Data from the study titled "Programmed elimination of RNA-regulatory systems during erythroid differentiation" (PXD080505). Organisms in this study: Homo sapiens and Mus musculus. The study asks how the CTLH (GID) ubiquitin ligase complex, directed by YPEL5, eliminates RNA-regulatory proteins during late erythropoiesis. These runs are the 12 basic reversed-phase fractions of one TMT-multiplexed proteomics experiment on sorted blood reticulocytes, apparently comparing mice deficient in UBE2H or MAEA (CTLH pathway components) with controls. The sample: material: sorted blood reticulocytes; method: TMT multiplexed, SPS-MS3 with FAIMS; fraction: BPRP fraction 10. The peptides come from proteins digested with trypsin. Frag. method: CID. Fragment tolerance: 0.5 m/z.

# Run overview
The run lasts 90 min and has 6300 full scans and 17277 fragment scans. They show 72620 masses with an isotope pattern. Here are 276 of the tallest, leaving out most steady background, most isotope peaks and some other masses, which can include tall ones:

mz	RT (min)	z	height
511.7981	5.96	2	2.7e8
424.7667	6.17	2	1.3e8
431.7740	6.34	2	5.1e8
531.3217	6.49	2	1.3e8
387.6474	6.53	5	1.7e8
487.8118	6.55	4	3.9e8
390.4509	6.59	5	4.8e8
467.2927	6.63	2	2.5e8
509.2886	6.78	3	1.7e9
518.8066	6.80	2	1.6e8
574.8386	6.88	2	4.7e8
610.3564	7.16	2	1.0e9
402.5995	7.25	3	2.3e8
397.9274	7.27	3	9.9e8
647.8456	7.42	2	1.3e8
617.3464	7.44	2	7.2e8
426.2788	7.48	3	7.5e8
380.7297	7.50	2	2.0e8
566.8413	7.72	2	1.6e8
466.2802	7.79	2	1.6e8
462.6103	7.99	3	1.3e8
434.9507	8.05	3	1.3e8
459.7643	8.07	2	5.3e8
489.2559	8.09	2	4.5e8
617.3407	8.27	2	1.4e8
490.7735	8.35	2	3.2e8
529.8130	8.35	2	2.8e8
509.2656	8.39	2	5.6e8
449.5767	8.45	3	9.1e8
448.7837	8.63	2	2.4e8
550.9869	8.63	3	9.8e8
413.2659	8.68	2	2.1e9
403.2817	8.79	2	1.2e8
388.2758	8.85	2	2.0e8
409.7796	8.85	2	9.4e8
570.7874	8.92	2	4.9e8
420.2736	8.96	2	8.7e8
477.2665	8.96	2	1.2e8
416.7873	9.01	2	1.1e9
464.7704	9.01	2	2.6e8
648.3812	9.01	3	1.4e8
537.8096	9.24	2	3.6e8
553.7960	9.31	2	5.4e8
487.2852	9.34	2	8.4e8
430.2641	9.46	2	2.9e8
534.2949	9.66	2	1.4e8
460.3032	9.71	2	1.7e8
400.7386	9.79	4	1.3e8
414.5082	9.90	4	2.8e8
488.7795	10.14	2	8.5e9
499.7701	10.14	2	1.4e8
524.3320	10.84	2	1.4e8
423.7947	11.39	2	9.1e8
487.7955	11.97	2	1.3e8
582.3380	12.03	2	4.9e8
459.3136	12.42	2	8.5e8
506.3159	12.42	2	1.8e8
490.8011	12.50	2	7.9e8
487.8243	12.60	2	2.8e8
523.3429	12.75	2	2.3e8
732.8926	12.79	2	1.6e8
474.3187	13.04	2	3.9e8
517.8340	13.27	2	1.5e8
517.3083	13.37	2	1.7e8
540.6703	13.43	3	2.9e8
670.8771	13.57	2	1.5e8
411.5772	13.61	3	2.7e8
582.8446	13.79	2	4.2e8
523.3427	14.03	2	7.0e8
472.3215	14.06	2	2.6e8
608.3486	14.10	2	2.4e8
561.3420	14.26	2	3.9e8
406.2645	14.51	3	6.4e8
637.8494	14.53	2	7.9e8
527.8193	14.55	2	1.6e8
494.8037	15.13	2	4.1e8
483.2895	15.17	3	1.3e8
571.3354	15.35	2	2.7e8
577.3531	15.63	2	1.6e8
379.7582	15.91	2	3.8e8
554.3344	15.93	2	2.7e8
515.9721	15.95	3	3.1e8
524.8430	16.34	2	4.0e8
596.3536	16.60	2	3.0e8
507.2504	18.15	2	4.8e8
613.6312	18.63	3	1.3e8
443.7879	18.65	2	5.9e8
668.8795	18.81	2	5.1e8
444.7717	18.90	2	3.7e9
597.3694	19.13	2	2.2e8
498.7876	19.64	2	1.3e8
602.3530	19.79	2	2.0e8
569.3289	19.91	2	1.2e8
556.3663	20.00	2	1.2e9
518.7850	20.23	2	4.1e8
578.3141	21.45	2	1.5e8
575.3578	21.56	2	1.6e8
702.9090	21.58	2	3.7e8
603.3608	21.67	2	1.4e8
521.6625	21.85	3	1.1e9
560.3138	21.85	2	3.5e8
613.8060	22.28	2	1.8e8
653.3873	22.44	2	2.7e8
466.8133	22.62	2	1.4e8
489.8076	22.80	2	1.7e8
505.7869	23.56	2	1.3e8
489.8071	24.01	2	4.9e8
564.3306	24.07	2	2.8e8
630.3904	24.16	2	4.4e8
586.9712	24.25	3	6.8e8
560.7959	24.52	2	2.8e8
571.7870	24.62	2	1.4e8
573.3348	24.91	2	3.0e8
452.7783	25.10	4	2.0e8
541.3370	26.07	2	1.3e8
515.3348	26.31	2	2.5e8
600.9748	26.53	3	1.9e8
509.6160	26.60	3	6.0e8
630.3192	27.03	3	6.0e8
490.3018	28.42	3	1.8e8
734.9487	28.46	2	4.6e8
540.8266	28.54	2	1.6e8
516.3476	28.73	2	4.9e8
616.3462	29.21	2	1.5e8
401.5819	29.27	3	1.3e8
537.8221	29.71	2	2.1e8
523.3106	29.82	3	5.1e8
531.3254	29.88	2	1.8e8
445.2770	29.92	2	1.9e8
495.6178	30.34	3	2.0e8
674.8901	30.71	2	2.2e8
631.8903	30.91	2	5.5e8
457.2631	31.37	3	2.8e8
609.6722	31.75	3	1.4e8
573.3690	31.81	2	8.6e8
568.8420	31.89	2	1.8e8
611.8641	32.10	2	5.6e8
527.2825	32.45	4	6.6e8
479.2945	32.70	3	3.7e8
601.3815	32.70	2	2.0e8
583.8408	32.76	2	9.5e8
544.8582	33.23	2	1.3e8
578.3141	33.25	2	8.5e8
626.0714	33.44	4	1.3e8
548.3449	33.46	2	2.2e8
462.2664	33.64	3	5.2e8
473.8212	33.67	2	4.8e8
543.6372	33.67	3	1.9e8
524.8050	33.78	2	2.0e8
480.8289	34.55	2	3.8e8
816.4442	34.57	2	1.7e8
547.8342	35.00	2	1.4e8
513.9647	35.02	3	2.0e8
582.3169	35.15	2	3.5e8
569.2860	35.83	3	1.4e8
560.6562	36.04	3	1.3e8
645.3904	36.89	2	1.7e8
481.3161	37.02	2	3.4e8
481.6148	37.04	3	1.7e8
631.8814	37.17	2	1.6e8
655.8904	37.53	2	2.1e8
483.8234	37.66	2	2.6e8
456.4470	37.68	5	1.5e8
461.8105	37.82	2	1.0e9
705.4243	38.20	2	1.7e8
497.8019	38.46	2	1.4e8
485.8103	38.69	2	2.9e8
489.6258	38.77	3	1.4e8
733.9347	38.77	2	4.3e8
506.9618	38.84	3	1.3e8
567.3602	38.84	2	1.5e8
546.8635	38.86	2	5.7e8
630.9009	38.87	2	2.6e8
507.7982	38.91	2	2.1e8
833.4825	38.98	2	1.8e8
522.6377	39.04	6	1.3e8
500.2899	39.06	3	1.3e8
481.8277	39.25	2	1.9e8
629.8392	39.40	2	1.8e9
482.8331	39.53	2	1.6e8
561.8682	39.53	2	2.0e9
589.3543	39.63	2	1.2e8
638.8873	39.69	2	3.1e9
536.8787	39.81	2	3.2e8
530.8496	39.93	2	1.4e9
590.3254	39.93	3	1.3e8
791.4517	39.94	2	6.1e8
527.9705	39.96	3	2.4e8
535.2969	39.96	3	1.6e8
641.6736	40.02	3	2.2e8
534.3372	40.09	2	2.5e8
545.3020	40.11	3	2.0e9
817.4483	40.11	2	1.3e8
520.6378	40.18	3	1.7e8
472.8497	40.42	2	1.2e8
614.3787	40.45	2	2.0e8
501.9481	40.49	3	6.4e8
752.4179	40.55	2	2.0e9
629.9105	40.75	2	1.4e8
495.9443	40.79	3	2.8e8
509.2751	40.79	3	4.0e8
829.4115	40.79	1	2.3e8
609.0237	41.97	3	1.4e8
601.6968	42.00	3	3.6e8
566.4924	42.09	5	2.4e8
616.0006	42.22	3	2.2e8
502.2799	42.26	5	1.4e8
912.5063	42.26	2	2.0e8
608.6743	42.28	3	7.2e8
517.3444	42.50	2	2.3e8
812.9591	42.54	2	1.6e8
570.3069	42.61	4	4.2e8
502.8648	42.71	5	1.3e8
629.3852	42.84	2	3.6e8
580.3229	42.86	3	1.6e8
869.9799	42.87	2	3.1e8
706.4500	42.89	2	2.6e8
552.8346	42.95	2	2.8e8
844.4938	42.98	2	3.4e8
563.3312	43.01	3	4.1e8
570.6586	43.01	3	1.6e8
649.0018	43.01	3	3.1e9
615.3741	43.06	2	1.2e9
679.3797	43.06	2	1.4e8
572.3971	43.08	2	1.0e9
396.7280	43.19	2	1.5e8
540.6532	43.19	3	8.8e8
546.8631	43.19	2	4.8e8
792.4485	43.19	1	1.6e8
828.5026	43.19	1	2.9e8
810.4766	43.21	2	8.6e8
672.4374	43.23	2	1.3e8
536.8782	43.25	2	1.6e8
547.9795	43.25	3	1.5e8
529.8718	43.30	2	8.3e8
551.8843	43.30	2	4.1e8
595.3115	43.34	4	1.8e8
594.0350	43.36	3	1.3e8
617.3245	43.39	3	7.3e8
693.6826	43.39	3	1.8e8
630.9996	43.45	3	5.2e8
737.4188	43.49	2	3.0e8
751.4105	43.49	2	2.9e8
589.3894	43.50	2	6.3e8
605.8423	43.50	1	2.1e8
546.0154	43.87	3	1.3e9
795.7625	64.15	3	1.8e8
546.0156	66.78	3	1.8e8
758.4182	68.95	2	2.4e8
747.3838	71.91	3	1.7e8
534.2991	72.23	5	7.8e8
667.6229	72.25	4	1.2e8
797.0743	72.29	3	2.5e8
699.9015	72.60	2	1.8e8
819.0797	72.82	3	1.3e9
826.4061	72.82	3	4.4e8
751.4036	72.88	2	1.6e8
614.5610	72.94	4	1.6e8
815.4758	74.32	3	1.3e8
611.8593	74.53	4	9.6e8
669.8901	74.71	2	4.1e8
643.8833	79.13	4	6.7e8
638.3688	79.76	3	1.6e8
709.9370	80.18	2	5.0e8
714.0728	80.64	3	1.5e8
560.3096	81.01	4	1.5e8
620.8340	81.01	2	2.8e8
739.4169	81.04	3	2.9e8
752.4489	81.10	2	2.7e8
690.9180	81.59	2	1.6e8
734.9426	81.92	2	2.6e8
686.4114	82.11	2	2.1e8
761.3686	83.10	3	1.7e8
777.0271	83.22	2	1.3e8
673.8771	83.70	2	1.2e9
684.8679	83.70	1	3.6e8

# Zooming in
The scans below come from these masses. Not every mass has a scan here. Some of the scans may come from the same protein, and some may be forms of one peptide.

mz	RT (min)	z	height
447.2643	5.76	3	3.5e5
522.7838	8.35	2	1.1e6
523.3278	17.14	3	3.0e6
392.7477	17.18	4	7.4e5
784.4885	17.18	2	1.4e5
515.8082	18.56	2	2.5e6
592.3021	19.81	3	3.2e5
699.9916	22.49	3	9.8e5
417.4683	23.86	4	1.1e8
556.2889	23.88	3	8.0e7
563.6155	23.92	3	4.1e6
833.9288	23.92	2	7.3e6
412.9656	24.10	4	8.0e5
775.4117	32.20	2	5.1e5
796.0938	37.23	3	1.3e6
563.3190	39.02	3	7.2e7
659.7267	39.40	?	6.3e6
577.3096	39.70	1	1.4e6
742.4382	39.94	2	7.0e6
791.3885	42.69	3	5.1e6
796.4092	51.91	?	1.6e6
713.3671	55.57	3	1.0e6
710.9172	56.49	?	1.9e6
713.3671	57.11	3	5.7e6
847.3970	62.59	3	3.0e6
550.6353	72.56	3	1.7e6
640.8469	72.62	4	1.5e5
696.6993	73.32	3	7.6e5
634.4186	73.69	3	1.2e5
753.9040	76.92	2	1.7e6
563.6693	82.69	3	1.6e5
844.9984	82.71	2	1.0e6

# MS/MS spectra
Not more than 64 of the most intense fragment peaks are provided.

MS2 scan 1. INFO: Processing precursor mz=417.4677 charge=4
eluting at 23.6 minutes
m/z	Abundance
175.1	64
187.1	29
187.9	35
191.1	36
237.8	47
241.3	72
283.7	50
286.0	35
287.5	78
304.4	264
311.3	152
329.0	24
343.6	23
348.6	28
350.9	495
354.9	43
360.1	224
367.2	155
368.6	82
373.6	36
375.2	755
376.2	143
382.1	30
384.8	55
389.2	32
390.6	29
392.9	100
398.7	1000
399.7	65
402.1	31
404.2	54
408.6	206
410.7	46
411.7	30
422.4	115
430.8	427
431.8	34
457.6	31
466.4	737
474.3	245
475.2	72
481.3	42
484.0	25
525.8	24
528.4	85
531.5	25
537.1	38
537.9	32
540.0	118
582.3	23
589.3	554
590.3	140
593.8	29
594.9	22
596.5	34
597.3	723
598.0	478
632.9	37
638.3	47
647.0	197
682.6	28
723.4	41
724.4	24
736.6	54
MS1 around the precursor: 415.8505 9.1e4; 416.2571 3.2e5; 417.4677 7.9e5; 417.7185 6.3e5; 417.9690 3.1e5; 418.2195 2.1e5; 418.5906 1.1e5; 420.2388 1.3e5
What each peak is: 175.1 is y1 +R, 375.2 is y3 +AE, 474.3 is y4 +V, 589.3 is y5 +D, 368.6 is y6++ +F, 404.2 is y7++ +A, 593.8 is y10++ +LEH, 367.2 is b1 +(+229.16)-H, 481.3 is b2 +N, 723.4 is b4 +LE, 430.8 is b5++ +H, 466.4 is b6++ +A, 311.3 is b6+++, 540.0 is b7++ +F, 597.3 is b8++ +D, 398.7 is b8+++, 647.0 is b9++ +V, 528.4 is y9-H2O++, 376.2 is y3 M+1, 475.2 is y4 M+1, 590.3 is y5 M+1, 724.4 is b4 M+1
Leading candidate: (+229.16)-HNLEHAFDVAER [99%]

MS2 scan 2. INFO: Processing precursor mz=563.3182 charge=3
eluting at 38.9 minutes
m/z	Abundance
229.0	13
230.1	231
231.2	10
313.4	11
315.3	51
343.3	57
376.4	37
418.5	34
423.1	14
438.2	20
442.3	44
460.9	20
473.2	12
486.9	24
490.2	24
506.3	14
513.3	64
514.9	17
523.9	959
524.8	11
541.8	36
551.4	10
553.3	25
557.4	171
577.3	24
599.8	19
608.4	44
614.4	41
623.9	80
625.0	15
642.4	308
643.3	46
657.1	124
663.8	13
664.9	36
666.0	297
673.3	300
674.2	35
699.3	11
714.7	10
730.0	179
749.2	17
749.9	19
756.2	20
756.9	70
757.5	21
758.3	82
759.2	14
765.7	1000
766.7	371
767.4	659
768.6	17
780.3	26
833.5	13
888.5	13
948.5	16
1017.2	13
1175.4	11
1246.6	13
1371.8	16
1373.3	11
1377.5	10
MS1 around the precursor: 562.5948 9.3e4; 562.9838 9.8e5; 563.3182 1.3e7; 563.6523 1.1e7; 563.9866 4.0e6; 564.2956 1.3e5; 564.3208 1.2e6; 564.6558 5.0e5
What each peak is: nothing assigned
Leading candidate: no reliable match

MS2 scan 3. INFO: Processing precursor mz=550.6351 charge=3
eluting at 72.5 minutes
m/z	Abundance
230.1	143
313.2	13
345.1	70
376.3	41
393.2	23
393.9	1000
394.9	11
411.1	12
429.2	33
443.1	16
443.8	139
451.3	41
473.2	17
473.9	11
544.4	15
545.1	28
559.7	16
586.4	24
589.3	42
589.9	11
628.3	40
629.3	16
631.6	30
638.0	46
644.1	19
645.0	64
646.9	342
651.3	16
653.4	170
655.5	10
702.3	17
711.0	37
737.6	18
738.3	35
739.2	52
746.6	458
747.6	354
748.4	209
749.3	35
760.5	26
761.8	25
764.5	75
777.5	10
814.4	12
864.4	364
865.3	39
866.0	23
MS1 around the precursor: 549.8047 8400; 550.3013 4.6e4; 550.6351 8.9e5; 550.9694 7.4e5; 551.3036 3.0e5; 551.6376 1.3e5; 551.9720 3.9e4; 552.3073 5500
What each peak is: 376.3 is y1 +K(+229.16), 764.5 is y4 +IFQ, 451.3 is y5++ +D(+21.98), 589.3 is y7++ +IY, 653.4 is y8++ +Q, 345.1 is b1 +(+229.16)-D, 586.4 is b3 +QI, 443.8 is b5++ +YD(+21.98), 638.0 is b8++ +IFQ
Leading candidate: (+229.16)-DQIYDIFQK(+229.16) with a sodium ion in place of a proton (+21.982 Da) (unlocalised) [90%]

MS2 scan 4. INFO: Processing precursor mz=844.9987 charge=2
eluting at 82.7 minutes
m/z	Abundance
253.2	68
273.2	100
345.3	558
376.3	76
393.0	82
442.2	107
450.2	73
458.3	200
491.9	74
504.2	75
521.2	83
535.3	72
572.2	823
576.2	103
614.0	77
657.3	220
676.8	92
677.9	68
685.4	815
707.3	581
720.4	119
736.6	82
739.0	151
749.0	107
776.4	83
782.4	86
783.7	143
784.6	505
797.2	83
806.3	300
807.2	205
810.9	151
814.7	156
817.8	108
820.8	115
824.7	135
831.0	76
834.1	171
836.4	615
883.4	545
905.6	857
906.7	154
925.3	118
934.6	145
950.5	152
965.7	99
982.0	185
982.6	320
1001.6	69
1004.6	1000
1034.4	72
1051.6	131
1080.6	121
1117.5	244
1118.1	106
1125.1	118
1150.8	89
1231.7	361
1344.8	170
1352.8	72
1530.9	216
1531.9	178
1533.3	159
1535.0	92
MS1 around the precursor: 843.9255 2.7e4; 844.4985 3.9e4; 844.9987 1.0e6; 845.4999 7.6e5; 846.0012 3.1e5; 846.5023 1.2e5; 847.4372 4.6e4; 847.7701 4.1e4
What each peak is: 393.0 is y3 +AFR, 450.2 is y4 +G, 521.2 is y5 +A, 707.3 is y7 +SV, 806.3 is y8 +V, 905.6 is y9 +V, 1004.6 is y10 +V, 1117.5 is y11 +I, 1231.7 is y12 +N, 1344.8 is y13 +L, 345.3 is b1 +(+229.16)-D, 458.3 is b2 +L, 572.2 is b3 +N, 685.4 is b4 +I, 784.6 is b5 +V, 883.4 is b6 +V, 982.6 is b7 +V, 376.3 is y3-NH3, 504.2 is y5-NH3, 1051.6 is b8-H2O, 1150.8 is b9-H2O, 657.3 is a4, 836.4 is precursor-H2O++, 906.7 is y9 M+1
Leading candidate: (+229.16)-DLNIVVVSVAGAFR [99%]

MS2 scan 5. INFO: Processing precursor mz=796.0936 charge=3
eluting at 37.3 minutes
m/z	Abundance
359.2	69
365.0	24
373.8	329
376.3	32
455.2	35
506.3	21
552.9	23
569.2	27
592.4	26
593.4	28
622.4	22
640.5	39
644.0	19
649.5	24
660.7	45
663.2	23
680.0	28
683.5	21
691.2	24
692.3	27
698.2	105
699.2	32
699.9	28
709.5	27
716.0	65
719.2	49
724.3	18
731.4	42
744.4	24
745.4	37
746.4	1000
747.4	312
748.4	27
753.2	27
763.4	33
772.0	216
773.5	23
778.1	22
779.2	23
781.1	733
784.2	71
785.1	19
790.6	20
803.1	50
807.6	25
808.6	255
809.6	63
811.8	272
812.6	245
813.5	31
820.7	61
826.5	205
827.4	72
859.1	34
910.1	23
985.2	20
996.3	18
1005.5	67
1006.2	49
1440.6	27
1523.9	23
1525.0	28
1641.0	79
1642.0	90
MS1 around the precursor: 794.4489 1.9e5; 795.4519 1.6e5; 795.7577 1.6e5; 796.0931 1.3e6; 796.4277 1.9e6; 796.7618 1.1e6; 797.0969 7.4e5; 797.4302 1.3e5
What each peak is: 376.3 is y1 +K(+229.16), 592.4 is y3 +SE, 649.5 is y4 +G, 746.4 is y5 +P, 373.8 is y5++, 552.9 is y9++, 781.1 is y14++, 359.2 is b4, 569.2 is b6 +PI, 640.5 is b7 +A, 826.5 is b9 +SV, 692.3 is b15++, 1440.6 is b16 +G, 622.4 is b7-H2O, 709.5 is b8-H2O, 808.6 is b9-H2O, 683.5 is b15-H2O++, 811.8 is b18-H2O++, 747.4 is y5 M+1, 809.6 is b9-H2O M+1, 827.4 is b9 M+1
Leading candidate: TVGTPIASVPGSTNTGTVPGSEK(+229.16) [99%]

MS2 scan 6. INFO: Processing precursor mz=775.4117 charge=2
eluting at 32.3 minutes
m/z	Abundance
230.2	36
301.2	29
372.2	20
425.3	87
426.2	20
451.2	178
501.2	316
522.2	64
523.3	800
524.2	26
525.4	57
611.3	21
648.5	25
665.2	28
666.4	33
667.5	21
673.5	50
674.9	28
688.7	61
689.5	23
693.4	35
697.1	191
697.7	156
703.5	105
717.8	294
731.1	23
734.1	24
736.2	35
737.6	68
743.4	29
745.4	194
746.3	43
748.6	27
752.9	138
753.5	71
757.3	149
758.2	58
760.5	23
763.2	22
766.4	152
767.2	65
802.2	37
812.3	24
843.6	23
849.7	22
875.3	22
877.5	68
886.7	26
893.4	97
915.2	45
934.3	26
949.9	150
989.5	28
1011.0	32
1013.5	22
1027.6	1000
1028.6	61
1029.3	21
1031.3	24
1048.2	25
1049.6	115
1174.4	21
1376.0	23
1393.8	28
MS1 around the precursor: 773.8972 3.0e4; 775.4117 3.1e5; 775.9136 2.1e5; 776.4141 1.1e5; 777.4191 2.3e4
What each peak is: 673.5 is y6, 1027.6 is y9 +PQE, 523.3 is b3 +(+229.16)-VGD(+21.98), 748.6 is b5 +PQ, 877.5 is b6 +E, 372.2 is y3-NH3, 301.2 is a1, 766.4 is precursor-H2O++, 524.2 is b3 M+1, 1028.6 is y9 M+1
Leading candidate: (+229.16)-VGDPQELNGITR and a sodium ion in place of a proton (+21.982 Da), position not fixed by the fragments [30%]

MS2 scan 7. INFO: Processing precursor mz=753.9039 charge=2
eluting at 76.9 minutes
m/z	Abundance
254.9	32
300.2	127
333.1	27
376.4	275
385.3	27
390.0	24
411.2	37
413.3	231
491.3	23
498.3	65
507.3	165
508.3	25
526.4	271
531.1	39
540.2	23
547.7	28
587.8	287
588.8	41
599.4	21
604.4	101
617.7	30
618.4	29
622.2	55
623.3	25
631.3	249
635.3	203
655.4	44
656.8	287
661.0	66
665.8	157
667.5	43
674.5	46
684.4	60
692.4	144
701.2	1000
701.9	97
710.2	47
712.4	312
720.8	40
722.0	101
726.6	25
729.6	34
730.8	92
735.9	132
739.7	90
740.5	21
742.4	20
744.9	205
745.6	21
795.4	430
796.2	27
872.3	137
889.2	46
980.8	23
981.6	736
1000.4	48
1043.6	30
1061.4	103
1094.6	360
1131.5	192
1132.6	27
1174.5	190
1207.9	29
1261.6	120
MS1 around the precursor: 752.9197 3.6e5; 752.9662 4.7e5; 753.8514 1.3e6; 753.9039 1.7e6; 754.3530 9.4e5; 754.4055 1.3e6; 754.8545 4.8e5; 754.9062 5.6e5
What each peak is: 376.4 is y1 +K(+229.16), 507.3 is y2 +M, 635.3 is y3 +Q, 795.4 is y4 +C(+57.02), 981.6 is y5 +W, 491.3 is y5++, 1094.6 is y6 +L, 604.4 is y7++ +L, 661.0 is y8++ +L, 300.2 is b3 +DAL, 413.3 is b4 +L, 526.4 is b5 +L, 712.4 is b6 +W, 1000.4 is b8 +C(+57.02)Q, 1131.5 is b9 +M, 618.4 is y3-NH3, 385.3 is a4, 684.4 is a6, 744.9 is precursor-H2O++, 796.2 is y4 M+1, 1132.6 is b9 M+1
Leading candidate: DALLLWC(+57.02)QMK(+229.16) [99%]

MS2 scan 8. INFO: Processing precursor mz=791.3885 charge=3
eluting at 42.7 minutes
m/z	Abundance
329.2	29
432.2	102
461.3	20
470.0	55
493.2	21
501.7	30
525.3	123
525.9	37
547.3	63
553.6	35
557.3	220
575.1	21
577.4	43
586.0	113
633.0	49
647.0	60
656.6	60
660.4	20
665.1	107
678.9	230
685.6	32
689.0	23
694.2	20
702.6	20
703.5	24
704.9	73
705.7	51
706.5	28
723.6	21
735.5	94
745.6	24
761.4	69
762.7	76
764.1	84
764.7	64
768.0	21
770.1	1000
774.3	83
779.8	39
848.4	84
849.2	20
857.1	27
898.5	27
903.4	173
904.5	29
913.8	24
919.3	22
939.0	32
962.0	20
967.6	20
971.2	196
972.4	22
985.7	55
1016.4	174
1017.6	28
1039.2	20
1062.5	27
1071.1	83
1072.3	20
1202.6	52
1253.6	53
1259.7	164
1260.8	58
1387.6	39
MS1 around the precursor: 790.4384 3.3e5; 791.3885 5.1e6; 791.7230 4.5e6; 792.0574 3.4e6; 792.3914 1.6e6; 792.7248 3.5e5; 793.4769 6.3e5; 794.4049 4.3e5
What each peak is: 432.2 is y4, 547.3 is y5 +D, 660.4 is y6 +I, 774.3 is y7 +N, 903.4 is y8 +E, 1016.4 is y9 +L, 1202.6 is y10 +W, 1259.7 is y11 +G, 1387.6 is y12 +Q, 898.5 is y16++, 577.4 is b3 +(+229.16)-M(+15.99)AE, 761.4 is b5 +LA, 985.7 is b7 +SH, 557.3 is b8++ +Q, 586.0 is b9++ +G, 678.9 is b10++ +W, 735.5 is b11++ +L, 857.1 is b13++ +EN, 913.8 is b14++ +I, 971.2 is b15++ +D, 1071.1 is b17++ +AE, 904.5 is y8 M+1, 1017.6 is y9 M+1, 1260.8 is y11 M+1
Leading candidate: (+229.16)-M(+15.99)AELASHQGWLENIDAEGR [99%]

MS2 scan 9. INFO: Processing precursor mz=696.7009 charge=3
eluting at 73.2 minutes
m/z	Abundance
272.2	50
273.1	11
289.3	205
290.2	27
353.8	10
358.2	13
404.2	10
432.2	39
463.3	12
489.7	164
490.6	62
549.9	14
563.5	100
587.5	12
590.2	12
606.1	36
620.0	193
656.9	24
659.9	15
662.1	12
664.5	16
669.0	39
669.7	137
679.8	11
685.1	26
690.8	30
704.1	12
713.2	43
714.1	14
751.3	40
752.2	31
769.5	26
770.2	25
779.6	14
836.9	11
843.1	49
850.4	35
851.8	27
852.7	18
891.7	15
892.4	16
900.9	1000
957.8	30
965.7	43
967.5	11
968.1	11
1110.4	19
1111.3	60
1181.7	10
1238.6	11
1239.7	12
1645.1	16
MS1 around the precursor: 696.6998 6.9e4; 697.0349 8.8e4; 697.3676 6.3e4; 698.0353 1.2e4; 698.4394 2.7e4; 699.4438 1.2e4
What each peak is: 289.3 is y2 +NR, 850.4 is y7, 432.2 is b3++ +(+229.16)-K(+229.16)FE, 489.7 is b4++ +D, 563.5 is b5++ +F, 620.0 is b6++ +L, 669.7 is b7++ +V, 713.2 is b8++ +S, 843.1 is b10++ +ME, 900.9 is b11++ +N(+0.98), 957.8 is b12++ +N, 272.2 is y2-NH3, 669.0 is y11-H2O++, 769.5 is b9-H2O++, 690.8 is precursor-H2O+++
Leading candidate: (+229.16)-K(+229.16)FEDFLVSMEN(+0.98)NR [95%]

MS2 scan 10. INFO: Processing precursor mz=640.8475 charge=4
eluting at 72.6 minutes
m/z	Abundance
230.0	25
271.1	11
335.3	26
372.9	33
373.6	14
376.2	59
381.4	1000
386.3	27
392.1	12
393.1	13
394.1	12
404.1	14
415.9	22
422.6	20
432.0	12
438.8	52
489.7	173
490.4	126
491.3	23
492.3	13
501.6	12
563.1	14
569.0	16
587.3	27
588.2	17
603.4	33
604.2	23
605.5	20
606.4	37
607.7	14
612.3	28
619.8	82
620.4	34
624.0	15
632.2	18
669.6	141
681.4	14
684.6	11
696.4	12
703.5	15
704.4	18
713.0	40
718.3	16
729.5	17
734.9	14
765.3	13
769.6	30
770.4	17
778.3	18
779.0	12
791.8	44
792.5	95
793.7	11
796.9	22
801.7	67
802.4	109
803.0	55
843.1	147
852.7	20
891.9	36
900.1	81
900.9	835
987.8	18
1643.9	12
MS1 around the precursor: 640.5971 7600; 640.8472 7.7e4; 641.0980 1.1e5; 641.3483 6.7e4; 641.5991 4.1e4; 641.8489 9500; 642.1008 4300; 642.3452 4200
Against scan 9, the neutral mass is about 472.28 Da heavier. Shared peaks include that scan's b4++, b6++, b7++, b8++, b10++ and b11++.
What each peak is: 376.2 is y1 +K(+229.16), 381.4 is y4++ +NRD, 438.8 is y5++ +N(+0.98), 612.3 is y8++ +SME, 791.8 is y11++ +FLV, 587.3 is b1 +(+229.16)-K(+229.16), 489.7 is b4++ +FED, 619.8 is b6++ +FL, 669.6 is b7++ +V, 713.0 is b8++ +S, 843.1 is b10++ +ME, 900.9 is b11++ +N(+0.98), 603.4 is y8-H2O++, 769.6 is b9-H2O++
Leading candidate: (+229.16)-K(+229.16)FEDFLVSMEN(+0.98)NRDK(+229.16) [85%]; alternatively (+229.16)-K(+229.16)FEDFLVSMENN(+0.98)RDK(+229.16) [15%]
The fragments leave the site open.

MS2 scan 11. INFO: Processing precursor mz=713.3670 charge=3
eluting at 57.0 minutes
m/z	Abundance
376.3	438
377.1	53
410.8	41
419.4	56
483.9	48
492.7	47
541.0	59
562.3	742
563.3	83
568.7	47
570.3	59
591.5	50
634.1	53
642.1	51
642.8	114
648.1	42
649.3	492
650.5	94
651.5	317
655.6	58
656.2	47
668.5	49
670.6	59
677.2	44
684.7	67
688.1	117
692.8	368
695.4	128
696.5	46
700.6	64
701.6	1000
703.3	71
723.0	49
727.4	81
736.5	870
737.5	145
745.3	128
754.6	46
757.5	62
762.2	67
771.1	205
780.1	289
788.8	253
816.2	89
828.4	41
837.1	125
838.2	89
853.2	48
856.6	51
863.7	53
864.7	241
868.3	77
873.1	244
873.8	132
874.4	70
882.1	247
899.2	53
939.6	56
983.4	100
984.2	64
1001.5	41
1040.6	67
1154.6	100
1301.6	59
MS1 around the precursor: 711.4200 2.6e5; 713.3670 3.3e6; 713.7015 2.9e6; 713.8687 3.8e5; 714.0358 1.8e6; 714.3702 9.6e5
What each peak is: 376.3 is y1 +K(+229.16), 562.3 is y2 +W, 649.3 is y3 +S, 736.5 is y4 +S, 419.4 is y5++ +T, 492.7 is y6++ +F, 873.8 is y13++, 983.4 is y15++ +GY, 939.6 is b9, 1040.6 is b10 +T, 1154.6 is b11 +N, 1301.6 is b12 +F, 651.5 is b12++, 701.6 is b13++ +T, 745.3 is b14++ +S, 788.8 is b15++ +S, 882.1 is b16++ +W, 864.7 is y13-H2O++, 692.8 is b13-H2O++, 780.1 is b15-H2O++, 563.3 is y2 M+1, 650.5 is y3 M+1, 737.5 is y4 M+1
Leading candidate: TAGYPHVNVTNFTSSWK(+229.16) [99%]

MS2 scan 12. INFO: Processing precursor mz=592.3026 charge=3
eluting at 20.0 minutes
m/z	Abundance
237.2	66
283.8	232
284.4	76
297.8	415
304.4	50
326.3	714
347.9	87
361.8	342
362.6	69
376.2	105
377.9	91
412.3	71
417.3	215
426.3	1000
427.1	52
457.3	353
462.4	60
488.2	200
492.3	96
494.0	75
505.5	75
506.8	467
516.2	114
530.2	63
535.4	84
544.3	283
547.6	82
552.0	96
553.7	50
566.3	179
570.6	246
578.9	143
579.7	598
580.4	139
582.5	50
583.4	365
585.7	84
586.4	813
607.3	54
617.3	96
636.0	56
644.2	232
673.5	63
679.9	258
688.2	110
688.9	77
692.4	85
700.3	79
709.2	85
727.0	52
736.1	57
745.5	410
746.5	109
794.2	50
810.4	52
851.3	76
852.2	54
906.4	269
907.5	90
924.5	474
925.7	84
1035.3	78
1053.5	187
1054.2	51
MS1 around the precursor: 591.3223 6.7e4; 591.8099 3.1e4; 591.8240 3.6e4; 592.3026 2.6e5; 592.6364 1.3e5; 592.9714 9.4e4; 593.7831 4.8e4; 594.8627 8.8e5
What each peak is: nothing assigned
Leading candidate: no peptide assigned

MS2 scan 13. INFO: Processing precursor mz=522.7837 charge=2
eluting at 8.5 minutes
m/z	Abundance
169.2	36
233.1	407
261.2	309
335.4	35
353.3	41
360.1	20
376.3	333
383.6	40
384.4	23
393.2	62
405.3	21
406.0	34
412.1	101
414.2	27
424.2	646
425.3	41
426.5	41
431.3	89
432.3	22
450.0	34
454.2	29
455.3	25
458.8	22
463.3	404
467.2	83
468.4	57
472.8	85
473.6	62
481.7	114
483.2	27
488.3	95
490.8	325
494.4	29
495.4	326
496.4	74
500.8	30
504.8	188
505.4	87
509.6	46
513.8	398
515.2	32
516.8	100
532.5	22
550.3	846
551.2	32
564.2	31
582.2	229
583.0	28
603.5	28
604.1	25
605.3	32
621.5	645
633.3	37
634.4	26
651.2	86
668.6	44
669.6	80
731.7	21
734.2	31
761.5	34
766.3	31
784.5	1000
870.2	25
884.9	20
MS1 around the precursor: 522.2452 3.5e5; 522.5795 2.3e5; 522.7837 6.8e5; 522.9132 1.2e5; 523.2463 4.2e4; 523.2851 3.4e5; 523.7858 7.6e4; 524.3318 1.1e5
What each peak is: 376.3 is y1 +K(+229.16), 463.3 is y2 +S, 550.3 is y3 +S, 621.5 is y4 +A, 784.5 is y5 +Y, 261.2 is b2 +M(+15.99)I, 424.2 is b3 +Y, 495.4 is b4 +A, 582.2 is b5 +S, 669.6 is b6 +S, 603.5 is y4-H2O, 564.2 is b5-H2O, 651.2 is b6-H2O, 233.1 is a2, 467.2 is a4, 513.8 is precursor-H2O++, 425.3 is b3 M+1, 496.4 is b4 M+1, 551.2 is y3 M+1, 583.0 is b5 M+1
Leading candidate: M(+15.99)IYASSK(+229.16) [99%]

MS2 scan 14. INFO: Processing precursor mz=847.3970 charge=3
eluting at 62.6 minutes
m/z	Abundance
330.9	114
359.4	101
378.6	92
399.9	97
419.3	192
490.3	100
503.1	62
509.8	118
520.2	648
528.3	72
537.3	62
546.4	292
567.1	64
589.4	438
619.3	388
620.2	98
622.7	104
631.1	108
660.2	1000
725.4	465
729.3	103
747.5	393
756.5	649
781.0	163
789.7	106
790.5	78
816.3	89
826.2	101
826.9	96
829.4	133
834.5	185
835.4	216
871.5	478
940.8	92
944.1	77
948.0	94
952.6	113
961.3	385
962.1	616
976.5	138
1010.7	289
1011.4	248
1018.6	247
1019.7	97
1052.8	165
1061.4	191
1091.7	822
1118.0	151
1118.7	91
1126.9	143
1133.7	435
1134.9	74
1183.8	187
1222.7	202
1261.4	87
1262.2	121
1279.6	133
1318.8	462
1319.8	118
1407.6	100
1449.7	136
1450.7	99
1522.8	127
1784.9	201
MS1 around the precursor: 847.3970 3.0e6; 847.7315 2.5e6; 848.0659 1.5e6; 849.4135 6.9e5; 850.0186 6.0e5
What each peak is: 419.3 is y3 +MLR, 520.2 is y4 +T, 619.3 is y5 +V, 756.5 is y6 +H, 871.5 is y7 +D, 1018.6 is y8 +F, 509.8 is y8++, 1133.7 is y9 +D, 567.1 is y9++, 1318.8 is y11 +GQ, 660.2 is y11++, 1449.7 is y12 +M, 725.4 is y12++, 976.5 is y17++, 359.4 is b1 +(+229.16)-E, 490.3 is b2 +M, 589.4 is b3 +V, 330.9 is b4++ +A, 747.5 is b5 +S, 834.5 is b6 +S, 546.4 is b8++ +QE, 1222.7 is b9 +M, 1279.6 is b10 +G, 1407.6 is b11 +Q, 1522.8 is b12 +D, 835.4 is b13++ +F, 1784.9 is b14 +D, 961.3 is b15++ +H, 1011.4 is b16++ +V, 1061.4 is b17++ +T, 1183.8 is b19++ +ML, 781.0 is y13-H2O++, 952.6 is b15-H2O++, 1052.8 is b17-H2O++, 1118.0 is b18-H2O++, 1091.7 is y19++ or b8, 620.2 is y5 M+1, 1019.7 is y8 M+1, 1319.8 is y11 M+1, 1450.7 is y12 M+1
Leading candidate: (+229.16)-EMVASSQEMGQDFDHVTMLR [99%]

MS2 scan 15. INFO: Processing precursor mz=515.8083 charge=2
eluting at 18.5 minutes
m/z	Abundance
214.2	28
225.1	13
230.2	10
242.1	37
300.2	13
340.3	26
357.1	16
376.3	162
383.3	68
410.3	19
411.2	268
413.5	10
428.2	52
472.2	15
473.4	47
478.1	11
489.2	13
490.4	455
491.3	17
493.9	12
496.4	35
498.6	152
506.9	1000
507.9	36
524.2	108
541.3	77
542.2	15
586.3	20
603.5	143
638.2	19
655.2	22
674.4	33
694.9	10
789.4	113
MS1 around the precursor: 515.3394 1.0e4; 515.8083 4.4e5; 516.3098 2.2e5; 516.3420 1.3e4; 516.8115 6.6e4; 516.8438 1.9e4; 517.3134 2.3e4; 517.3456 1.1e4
What each peak is: 376.3 is y1 +K(+229.16), 490.4 is y2 +N, 603.5 is y3 +L, 674.4 is y4 +A, 789.4 is y5 +D, 242.1 is b2 +QL, 428.2 is b4 +DA, 541.3 is b5 +L, 655.2 is b6 +N, 473.4 is y2-NH3, 340.3 is b3-NH3, 411.2 is b4-NH3, 524.2 is b5-NH3, 214.2 is a2, 506.9 is precursor-H2O++, 491.3 is y2 M+1, 542.2 is b5 M+1
Leading candidate: QLDALNK(+229.16) [98%]

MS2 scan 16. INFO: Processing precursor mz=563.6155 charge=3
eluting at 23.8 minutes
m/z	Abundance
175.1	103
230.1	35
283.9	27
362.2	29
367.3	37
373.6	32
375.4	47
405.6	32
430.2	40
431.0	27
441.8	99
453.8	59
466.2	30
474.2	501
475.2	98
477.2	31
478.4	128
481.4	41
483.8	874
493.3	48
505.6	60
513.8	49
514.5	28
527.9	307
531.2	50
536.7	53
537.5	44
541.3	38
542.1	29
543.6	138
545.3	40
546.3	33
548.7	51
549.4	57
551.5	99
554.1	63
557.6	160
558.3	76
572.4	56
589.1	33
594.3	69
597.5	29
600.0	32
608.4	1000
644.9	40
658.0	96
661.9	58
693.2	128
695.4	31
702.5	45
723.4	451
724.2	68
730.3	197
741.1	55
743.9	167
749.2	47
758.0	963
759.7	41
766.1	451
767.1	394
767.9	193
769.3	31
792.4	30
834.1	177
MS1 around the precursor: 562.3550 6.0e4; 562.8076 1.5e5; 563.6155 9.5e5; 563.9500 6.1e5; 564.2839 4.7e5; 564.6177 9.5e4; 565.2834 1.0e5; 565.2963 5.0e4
Relative to scan 1, the neutral mass is about 21.98 Da heavier. The peaks in common include that scan's b1, b2, b4, b6++, y1 and y4. Shifted by that mass, divided by the ion's charge: that scan's b8++ to 608.4, b9++ to 658.0.
What each peak is: 175.1 is y1 +R, 474.2 is y4 +VAE, 483.8 is y8++, 661.9 is y11++ +NLE, 441.8 is y11+++, 367.3 is b1 +(+229.16)-H, 481.4 is b2 +N, 594.3 is b3 +L, 723.4 is b4 +E, 466.2 is b6++ +HA, 608.4 is b8++ +FD(+21.98), 658.0 is b9++ +V, 693.2 is b10++ +A, 758.0 is b11++ +E, 557.6 is precursor-H2O+++, 475.2 is y4 M+1, 724.2 is b4 M+1
Leading candidate: (+229.16)-HNLEHAFDVAER with a sodium ion in place of a proton (+21.982 Da); the site is not settled [90%]

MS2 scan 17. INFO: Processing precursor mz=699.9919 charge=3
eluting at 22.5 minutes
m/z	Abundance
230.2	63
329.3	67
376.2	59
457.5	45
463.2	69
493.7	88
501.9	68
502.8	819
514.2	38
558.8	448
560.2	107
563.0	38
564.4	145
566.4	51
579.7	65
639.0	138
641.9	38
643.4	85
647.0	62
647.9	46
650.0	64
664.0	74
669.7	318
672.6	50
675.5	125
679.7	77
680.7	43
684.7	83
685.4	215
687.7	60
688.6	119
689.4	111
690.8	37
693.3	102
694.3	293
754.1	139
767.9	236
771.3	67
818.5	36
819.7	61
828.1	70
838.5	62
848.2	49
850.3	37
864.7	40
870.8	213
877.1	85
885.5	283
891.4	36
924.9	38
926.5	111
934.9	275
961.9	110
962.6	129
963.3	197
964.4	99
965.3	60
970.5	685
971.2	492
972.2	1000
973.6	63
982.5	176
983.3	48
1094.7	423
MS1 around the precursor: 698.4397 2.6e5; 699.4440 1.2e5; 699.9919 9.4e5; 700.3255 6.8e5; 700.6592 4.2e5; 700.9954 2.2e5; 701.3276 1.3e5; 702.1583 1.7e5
What each peak is: 376.2 is y1 +K(+229.16), 463.2 is y2 +S, 564.4 is y3 +T, 693.3 is y4 +E, 982.5 is y6 +C(+57.02)E, 560.2 is y7++ +D(+21.98), 771.3 is y10++ +YC(+57.02)V, 885.5 is y12++ +NN, 329.3 is b1 +(+229.16)-V, 558.8 is b7++, 639.0 is b8++ +C(+57.02), 767.9 is b10++ +EE, 818.5 is b11++ +T, 675.5 is y4-H2O, 983.3 is y6 M+1
Leading candidate: (+229.16)-VNNYC(+57.02)VDC(+57.02)EETSK(+229.16) with a sodium ion in place of a proton (+21.982 Da) (unlocalised) [90%]

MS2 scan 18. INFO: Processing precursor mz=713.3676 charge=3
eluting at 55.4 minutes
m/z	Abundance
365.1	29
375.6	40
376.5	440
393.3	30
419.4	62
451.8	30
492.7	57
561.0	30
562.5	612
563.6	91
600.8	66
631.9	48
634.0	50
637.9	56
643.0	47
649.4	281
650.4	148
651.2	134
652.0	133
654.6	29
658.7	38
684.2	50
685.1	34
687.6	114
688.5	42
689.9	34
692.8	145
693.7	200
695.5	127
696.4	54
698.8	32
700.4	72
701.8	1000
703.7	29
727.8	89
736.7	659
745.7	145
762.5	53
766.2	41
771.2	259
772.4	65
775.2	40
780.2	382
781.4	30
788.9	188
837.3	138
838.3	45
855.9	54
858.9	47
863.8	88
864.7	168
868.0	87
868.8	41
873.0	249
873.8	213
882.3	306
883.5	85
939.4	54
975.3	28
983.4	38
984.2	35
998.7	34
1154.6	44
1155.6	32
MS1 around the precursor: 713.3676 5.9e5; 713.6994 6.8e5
Same precursor as scan 11, but 2 min earlier. Recurring here: that scan's b11, b13++, b14++, b15++, b16++, y1, y2 and y3.
What each peak is: 376.5 is y1 +K(+229.16), 562.5 is y2 +W, 649.4 is y3 +S, 837.3 is y5 +TS, 393.3 is b4, 1154.6 is b11, 701.8 is b13++ +FT, 745.7 is b14++ +S, 788.9 is b15++ +S, 882.3 is b16++ +W, 864.7 is y13-H2O++, 780.2 is b15-H2O++, 873.0 is b16-H2O++, 736.7 is y4 or b14-H2O++, 563.6 is y2 M+1, 650.4 is y3 M+1, 838.3 is y5 M+1, 1155.6 is b11 M+1
Leading candidate: TAGYPHVNVTNFTSSWK(+229.16) [99%]

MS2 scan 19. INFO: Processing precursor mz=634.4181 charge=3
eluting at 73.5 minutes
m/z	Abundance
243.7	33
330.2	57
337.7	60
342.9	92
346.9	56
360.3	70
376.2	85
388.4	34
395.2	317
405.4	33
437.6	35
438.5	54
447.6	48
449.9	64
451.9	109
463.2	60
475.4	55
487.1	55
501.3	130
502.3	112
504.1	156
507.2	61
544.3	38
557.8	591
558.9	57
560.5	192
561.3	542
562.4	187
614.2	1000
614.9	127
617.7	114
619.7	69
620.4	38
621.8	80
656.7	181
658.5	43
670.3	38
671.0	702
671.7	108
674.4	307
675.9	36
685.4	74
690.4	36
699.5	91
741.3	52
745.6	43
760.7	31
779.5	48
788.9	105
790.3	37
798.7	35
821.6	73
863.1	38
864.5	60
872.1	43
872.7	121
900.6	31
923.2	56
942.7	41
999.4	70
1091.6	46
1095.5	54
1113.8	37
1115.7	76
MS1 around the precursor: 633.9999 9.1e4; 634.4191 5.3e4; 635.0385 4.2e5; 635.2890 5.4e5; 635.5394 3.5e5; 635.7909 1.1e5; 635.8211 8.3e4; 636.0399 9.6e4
What each peak is: 376.2 is y1 +K(+229.16), 561.3 is y3 +GQ, 900.6 is y6 +LLL, 395.2 is b3++ +(+229.16)-K(+229.16)SD, 451.9 is b4++ +I, 501.3 is b5++ +V, 557.8 is b6++ +L, 671.0 is b8++ +LL, 699.5 is b9++ +G, 544.3 is y3-NH3, 614.2 is y9++ or b7++, 674.4 is y4 or b2, 562.4 is y3 M+1
Leading candidate: (+229.16)-K(+229.16)SDIVLLLGQK(+229.16) [99%]

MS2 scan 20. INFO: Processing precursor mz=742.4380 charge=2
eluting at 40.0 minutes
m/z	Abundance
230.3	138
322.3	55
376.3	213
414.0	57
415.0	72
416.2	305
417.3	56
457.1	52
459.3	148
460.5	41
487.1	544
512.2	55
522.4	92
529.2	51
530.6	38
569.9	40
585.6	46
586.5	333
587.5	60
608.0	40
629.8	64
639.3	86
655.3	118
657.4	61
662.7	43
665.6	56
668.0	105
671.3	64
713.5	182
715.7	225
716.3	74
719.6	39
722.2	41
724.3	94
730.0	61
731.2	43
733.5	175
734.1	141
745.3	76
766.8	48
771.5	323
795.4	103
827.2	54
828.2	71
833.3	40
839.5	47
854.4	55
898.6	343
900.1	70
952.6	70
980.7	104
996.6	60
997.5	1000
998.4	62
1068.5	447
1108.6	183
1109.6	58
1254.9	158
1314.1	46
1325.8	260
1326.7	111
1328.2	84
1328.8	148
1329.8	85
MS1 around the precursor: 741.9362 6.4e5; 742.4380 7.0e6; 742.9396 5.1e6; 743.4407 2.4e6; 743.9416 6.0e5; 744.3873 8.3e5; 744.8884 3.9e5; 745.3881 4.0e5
What each peak is: 376.3 is y1 +K(+229.16), 586.5 is y3 +PL, 657.4 is y4 +A, 771.5 is y5 +N, 997.5 is y7 +PE, 1068.5 is y8 +A, 416.2 is b1 +(+229.16)-W, 487.1 is b2 +A, 713.5 is b4 +PE, 827.2 is b5 +N, 898.6 is b6 +A, 1108.6 is b8 +PL, 459.3 is a2, 733.5 is precursor-H2O++, 417.3 is b1 M+1, 587.5 is y3 M+1, 998.4 is y7 M+1, 1109.6 is b8 M+1
Leading candidate: (+229.16)-WAPENAPLK(+229.16) [99%]

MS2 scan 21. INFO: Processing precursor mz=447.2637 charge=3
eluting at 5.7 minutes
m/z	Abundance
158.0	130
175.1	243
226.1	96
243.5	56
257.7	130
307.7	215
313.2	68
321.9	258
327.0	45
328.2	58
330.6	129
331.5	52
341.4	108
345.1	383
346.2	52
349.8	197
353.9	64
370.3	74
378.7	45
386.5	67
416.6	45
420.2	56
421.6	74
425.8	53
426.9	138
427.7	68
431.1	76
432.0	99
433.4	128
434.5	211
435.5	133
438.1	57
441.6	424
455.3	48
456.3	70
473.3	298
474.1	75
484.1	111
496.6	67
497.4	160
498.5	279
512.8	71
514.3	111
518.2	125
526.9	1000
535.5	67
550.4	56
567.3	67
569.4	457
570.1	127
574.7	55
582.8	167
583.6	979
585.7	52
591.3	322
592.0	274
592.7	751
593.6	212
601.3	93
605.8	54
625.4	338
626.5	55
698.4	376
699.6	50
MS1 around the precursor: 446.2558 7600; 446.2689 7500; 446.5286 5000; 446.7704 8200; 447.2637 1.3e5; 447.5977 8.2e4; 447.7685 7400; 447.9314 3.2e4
What each peak is: 175.1 is y1 +R, 345.1 is y3 +GL, 473.3 is y4 +Q, 601.3 is y5 +Q, 698.4 is y6 +P, 349.8 is y6++, 514.3 is b2 +(+229.16)-RQ, 257.7 is b2++, 321.9 is b3++ +Q, 370.3 is b4++ +P, 434.5 is b5++ +Q, 498.5 is b6++ +Q, 526.9 is b7++ +G, 583.6 is b8++ +L, 158.0 is y1-NH3, 497.4 is b2-NH3, 441.6 is precursor-H2O+++, 474.1 is y4 M+1, 699.6 is y6 M+1
Leading candidate: (+229.16)-RQQPQQGLR [99%]

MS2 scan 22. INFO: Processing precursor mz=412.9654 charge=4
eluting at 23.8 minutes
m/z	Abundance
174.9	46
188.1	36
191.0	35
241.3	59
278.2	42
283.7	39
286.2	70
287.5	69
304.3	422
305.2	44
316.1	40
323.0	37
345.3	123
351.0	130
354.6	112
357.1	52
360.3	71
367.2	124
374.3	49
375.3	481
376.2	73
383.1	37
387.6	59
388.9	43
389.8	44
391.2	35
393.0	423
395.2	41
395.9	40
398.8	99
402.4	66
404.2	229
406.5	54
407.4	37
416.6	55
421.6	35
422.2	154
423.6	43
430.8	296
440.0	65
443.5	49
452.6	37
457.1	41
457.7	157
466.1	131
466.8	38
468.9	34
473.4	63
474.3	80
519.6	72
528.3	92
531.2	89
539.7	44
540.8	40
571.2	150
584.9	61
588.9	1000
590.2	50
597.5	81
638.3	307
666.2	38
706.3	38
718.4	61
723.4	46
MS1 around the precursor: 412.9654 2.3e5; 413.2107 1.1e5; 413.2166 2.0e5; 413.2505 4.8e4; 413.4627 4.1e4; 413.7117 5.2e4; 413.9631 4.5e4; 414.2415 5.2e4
Compared with scan 1, the neutral mass is about 18.01 Da lighter. Recurring here: scan 1's b1, b4, b5++, b6++, y3 and y4. Shifted by that mass, divided by the ion's charge: that scan's b8+++ to 393.0, b9++ to 638.3, y5 to 571.2.
What each peak is: 304.3 is y2 +ER, 375.3 is y3 +A, 474.3 is y4 +V, 571.2 is y5 +D(-18.01), 718.4 is y6 +F, 528.3 is y9++ +EHA, 367.2 is b1 +(+229.16)-H, 723.4 is b4 +NLE, 430.8 is b5++ +H, 466.1 is b6++ +A, 393.0 is b8+++ +FD(-18.01), 638.3 is b9++ +V, 457.7 is b6-NH3++ or b6-H2O++, 531.2 is b7-H2O++ or b7-NH3++, 376.2 is y3 M+1
Leading candidate: (+229.16)-HNLEHAFD(-18.01)VAER [90%]

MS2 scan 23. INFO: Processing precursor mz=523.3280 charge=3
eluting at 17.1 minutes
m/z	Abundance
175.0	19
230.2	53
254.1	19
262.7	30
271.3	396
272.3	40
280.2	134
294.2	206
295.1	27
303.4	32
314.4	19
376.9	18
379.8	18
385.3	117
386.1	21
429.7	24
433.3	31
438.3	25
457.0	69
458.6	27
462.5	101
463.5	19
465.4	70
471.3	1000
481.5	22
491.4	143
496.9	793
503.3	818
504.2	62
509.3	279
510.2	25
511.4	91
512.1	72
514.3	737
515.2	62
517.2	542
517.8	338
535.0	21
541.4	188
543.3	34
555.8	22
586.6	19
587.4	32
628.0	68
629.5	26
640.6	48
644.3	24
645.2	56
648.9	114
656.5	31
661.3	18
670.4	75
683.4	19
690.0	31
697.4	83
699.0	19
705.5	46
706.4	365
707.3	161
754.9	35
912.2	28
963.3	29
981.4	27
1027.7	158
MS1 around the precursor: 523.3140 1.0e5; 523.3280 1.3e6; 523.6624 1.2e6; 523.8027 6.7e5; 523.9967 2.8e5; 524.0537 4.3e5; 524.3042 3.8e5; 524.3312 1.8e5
What each peak is: 541.4 is y4, 271.3 is y4++, 981.4 is y8, 491.4 is y8++, 587.4 is b1 +(+229.16)-K(+229.16), 294.2 is b1++, 457.0 is b4++ +PVE, 1027.7 is b5 +D, 514.3 is b5++, 648.9 is b7++ +LR, 697.4 is b8++ +P
Leading candidate: (+229.16)-K(+229.16)PVEDLRPR [95%]

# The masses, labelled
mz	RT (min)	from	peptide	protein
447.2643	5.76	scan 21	(+229.16)-RQQPQQGLR	Atl2
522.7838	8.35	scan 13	M(+15.99)IYASSK(+229.16)	Cfl1 (or a close relative)
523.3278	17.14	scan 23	(+229.16)-K(+229.16)PVEDLRPR	Dtx3l
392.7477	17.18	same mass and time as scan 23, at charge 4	(+229.16)-K(+229.16)PVEDLRPR	Dtx3l
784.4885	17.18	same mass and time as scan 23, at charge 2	(+229.16)-K(+229.16)PVEDLRPR	Dtx3l
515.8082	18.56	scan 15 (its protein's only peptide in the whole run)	QLDALNK(+229.16)	PPFIA1 (or a close relative) (rests on one peptide)
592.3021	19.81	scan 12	unlabelled	-
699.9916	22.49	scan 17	(+229.16)-VNNYC(+57.02)VDC(+57.02)EETSK(+229.16) plus a sodium ion in place of a proton (+21.982 Da), site not determined	Sptb
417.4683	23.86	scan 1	(+229.16)-HNLEHAFDVAER	Sptb
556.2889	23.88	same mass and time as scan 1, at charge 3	(+229.16)-HNLEHAFDVAER	Sptb
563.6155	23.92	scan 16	(+229.16)-HNLEHAFDVAER and a sodium ion in place of a proton (+21.982 Da), position not fixed by the fragments	Sptb
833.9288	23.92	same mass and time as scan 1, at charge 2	(+229.16)-HNLEHAFDVAER	Sptb
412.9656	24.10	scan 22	(+229.16)-HNLEHAFD(-18.01)VAER	Sptb
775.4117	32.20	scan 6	(+229.16)-VGDPQELNGITR plus a sodium ion in place of a proton (+21.982 Da), site not determined (only a guess)	Fasn, if the peptide is right
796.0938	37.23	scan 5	TVGTPIASVPGSTNTGTVPGSEK(+229.16)	Psmd1
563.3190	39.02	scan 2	unlabelled	-
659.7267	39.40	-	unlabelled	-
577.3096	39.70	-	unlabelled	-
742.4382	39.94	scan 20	(+229.16)-WAPENAPLK(+229.16)	Cfl1
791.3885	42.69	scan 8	(+229.16)-M(+15.99)AELASHQGWLENIDAEGR	Sptb
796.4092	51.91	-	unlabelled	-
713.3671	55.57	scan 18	TAGYPHVNVTNFTSSWK(+229.16)	Sptb
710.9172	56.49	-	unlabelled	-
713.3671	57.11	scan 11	TAGYPHVNVTNFTSSWK(+229.16)	Sptb
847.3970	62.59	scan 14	(+229.16)-EMVASSQEMGQDFDHVTMLR	Sptb
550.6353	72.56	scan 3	(+229.16)-DQIYDIFQK(+229.16), carrying a sodium ion in place of a proton (+21.982 Da) at an undetermined site	Eif4a1
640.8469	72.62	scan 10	(+229.16)-K(+229.16)FEDFLVSMEN(+0.98)NRDK(+229.16) (site uncertain)	Sptb
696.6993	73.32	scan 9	(+229.16)-K(+229.16)FEDFLVSMEN(+0.98)NR	Sptb
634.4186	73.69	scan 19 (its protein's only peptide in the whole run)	(+229.16)-K(+229.16)SDIVLLLGQK(+229.16)	Fer (rests on one peptide)
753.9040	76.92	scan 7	DALLLWC(+57.02)QMK(+229.16)	Sptb (or a close relative)
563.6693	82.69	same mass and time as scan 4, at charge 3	(+229.16)-DLNIVVVSVAGAFR	Atl2
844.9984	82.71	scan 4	(+229.16)-DLNIVVVSVAGAFR	Atl2

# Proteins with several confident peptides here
- Scans 1, 7, 8, 9, 10, 11, 14, 16, 17, 18 and 22: 8 peptides of Spectrin beta chain, erythrocytic (Sptb, P15508). These scans cover residues 177-203, 232-243, 948-960, 1201-1215, 1311-1329 and 1702-1721 of its 2128 residues. 1 of the peptides could also come from a close relative.
- Scans 4 and 21: 2 peptides of Atlastin-2 (Atl2, Q6PA06). These scans cover residues 10-18 and 91-104 of its 583 residues.
- Scans 13 and 20: 2 peptides of Cofilin-1 (Cfl1, P18760). These scans cover residues 104-112 and 115-121 of its 166 residues. 1 of the peptides could also come from a close relative.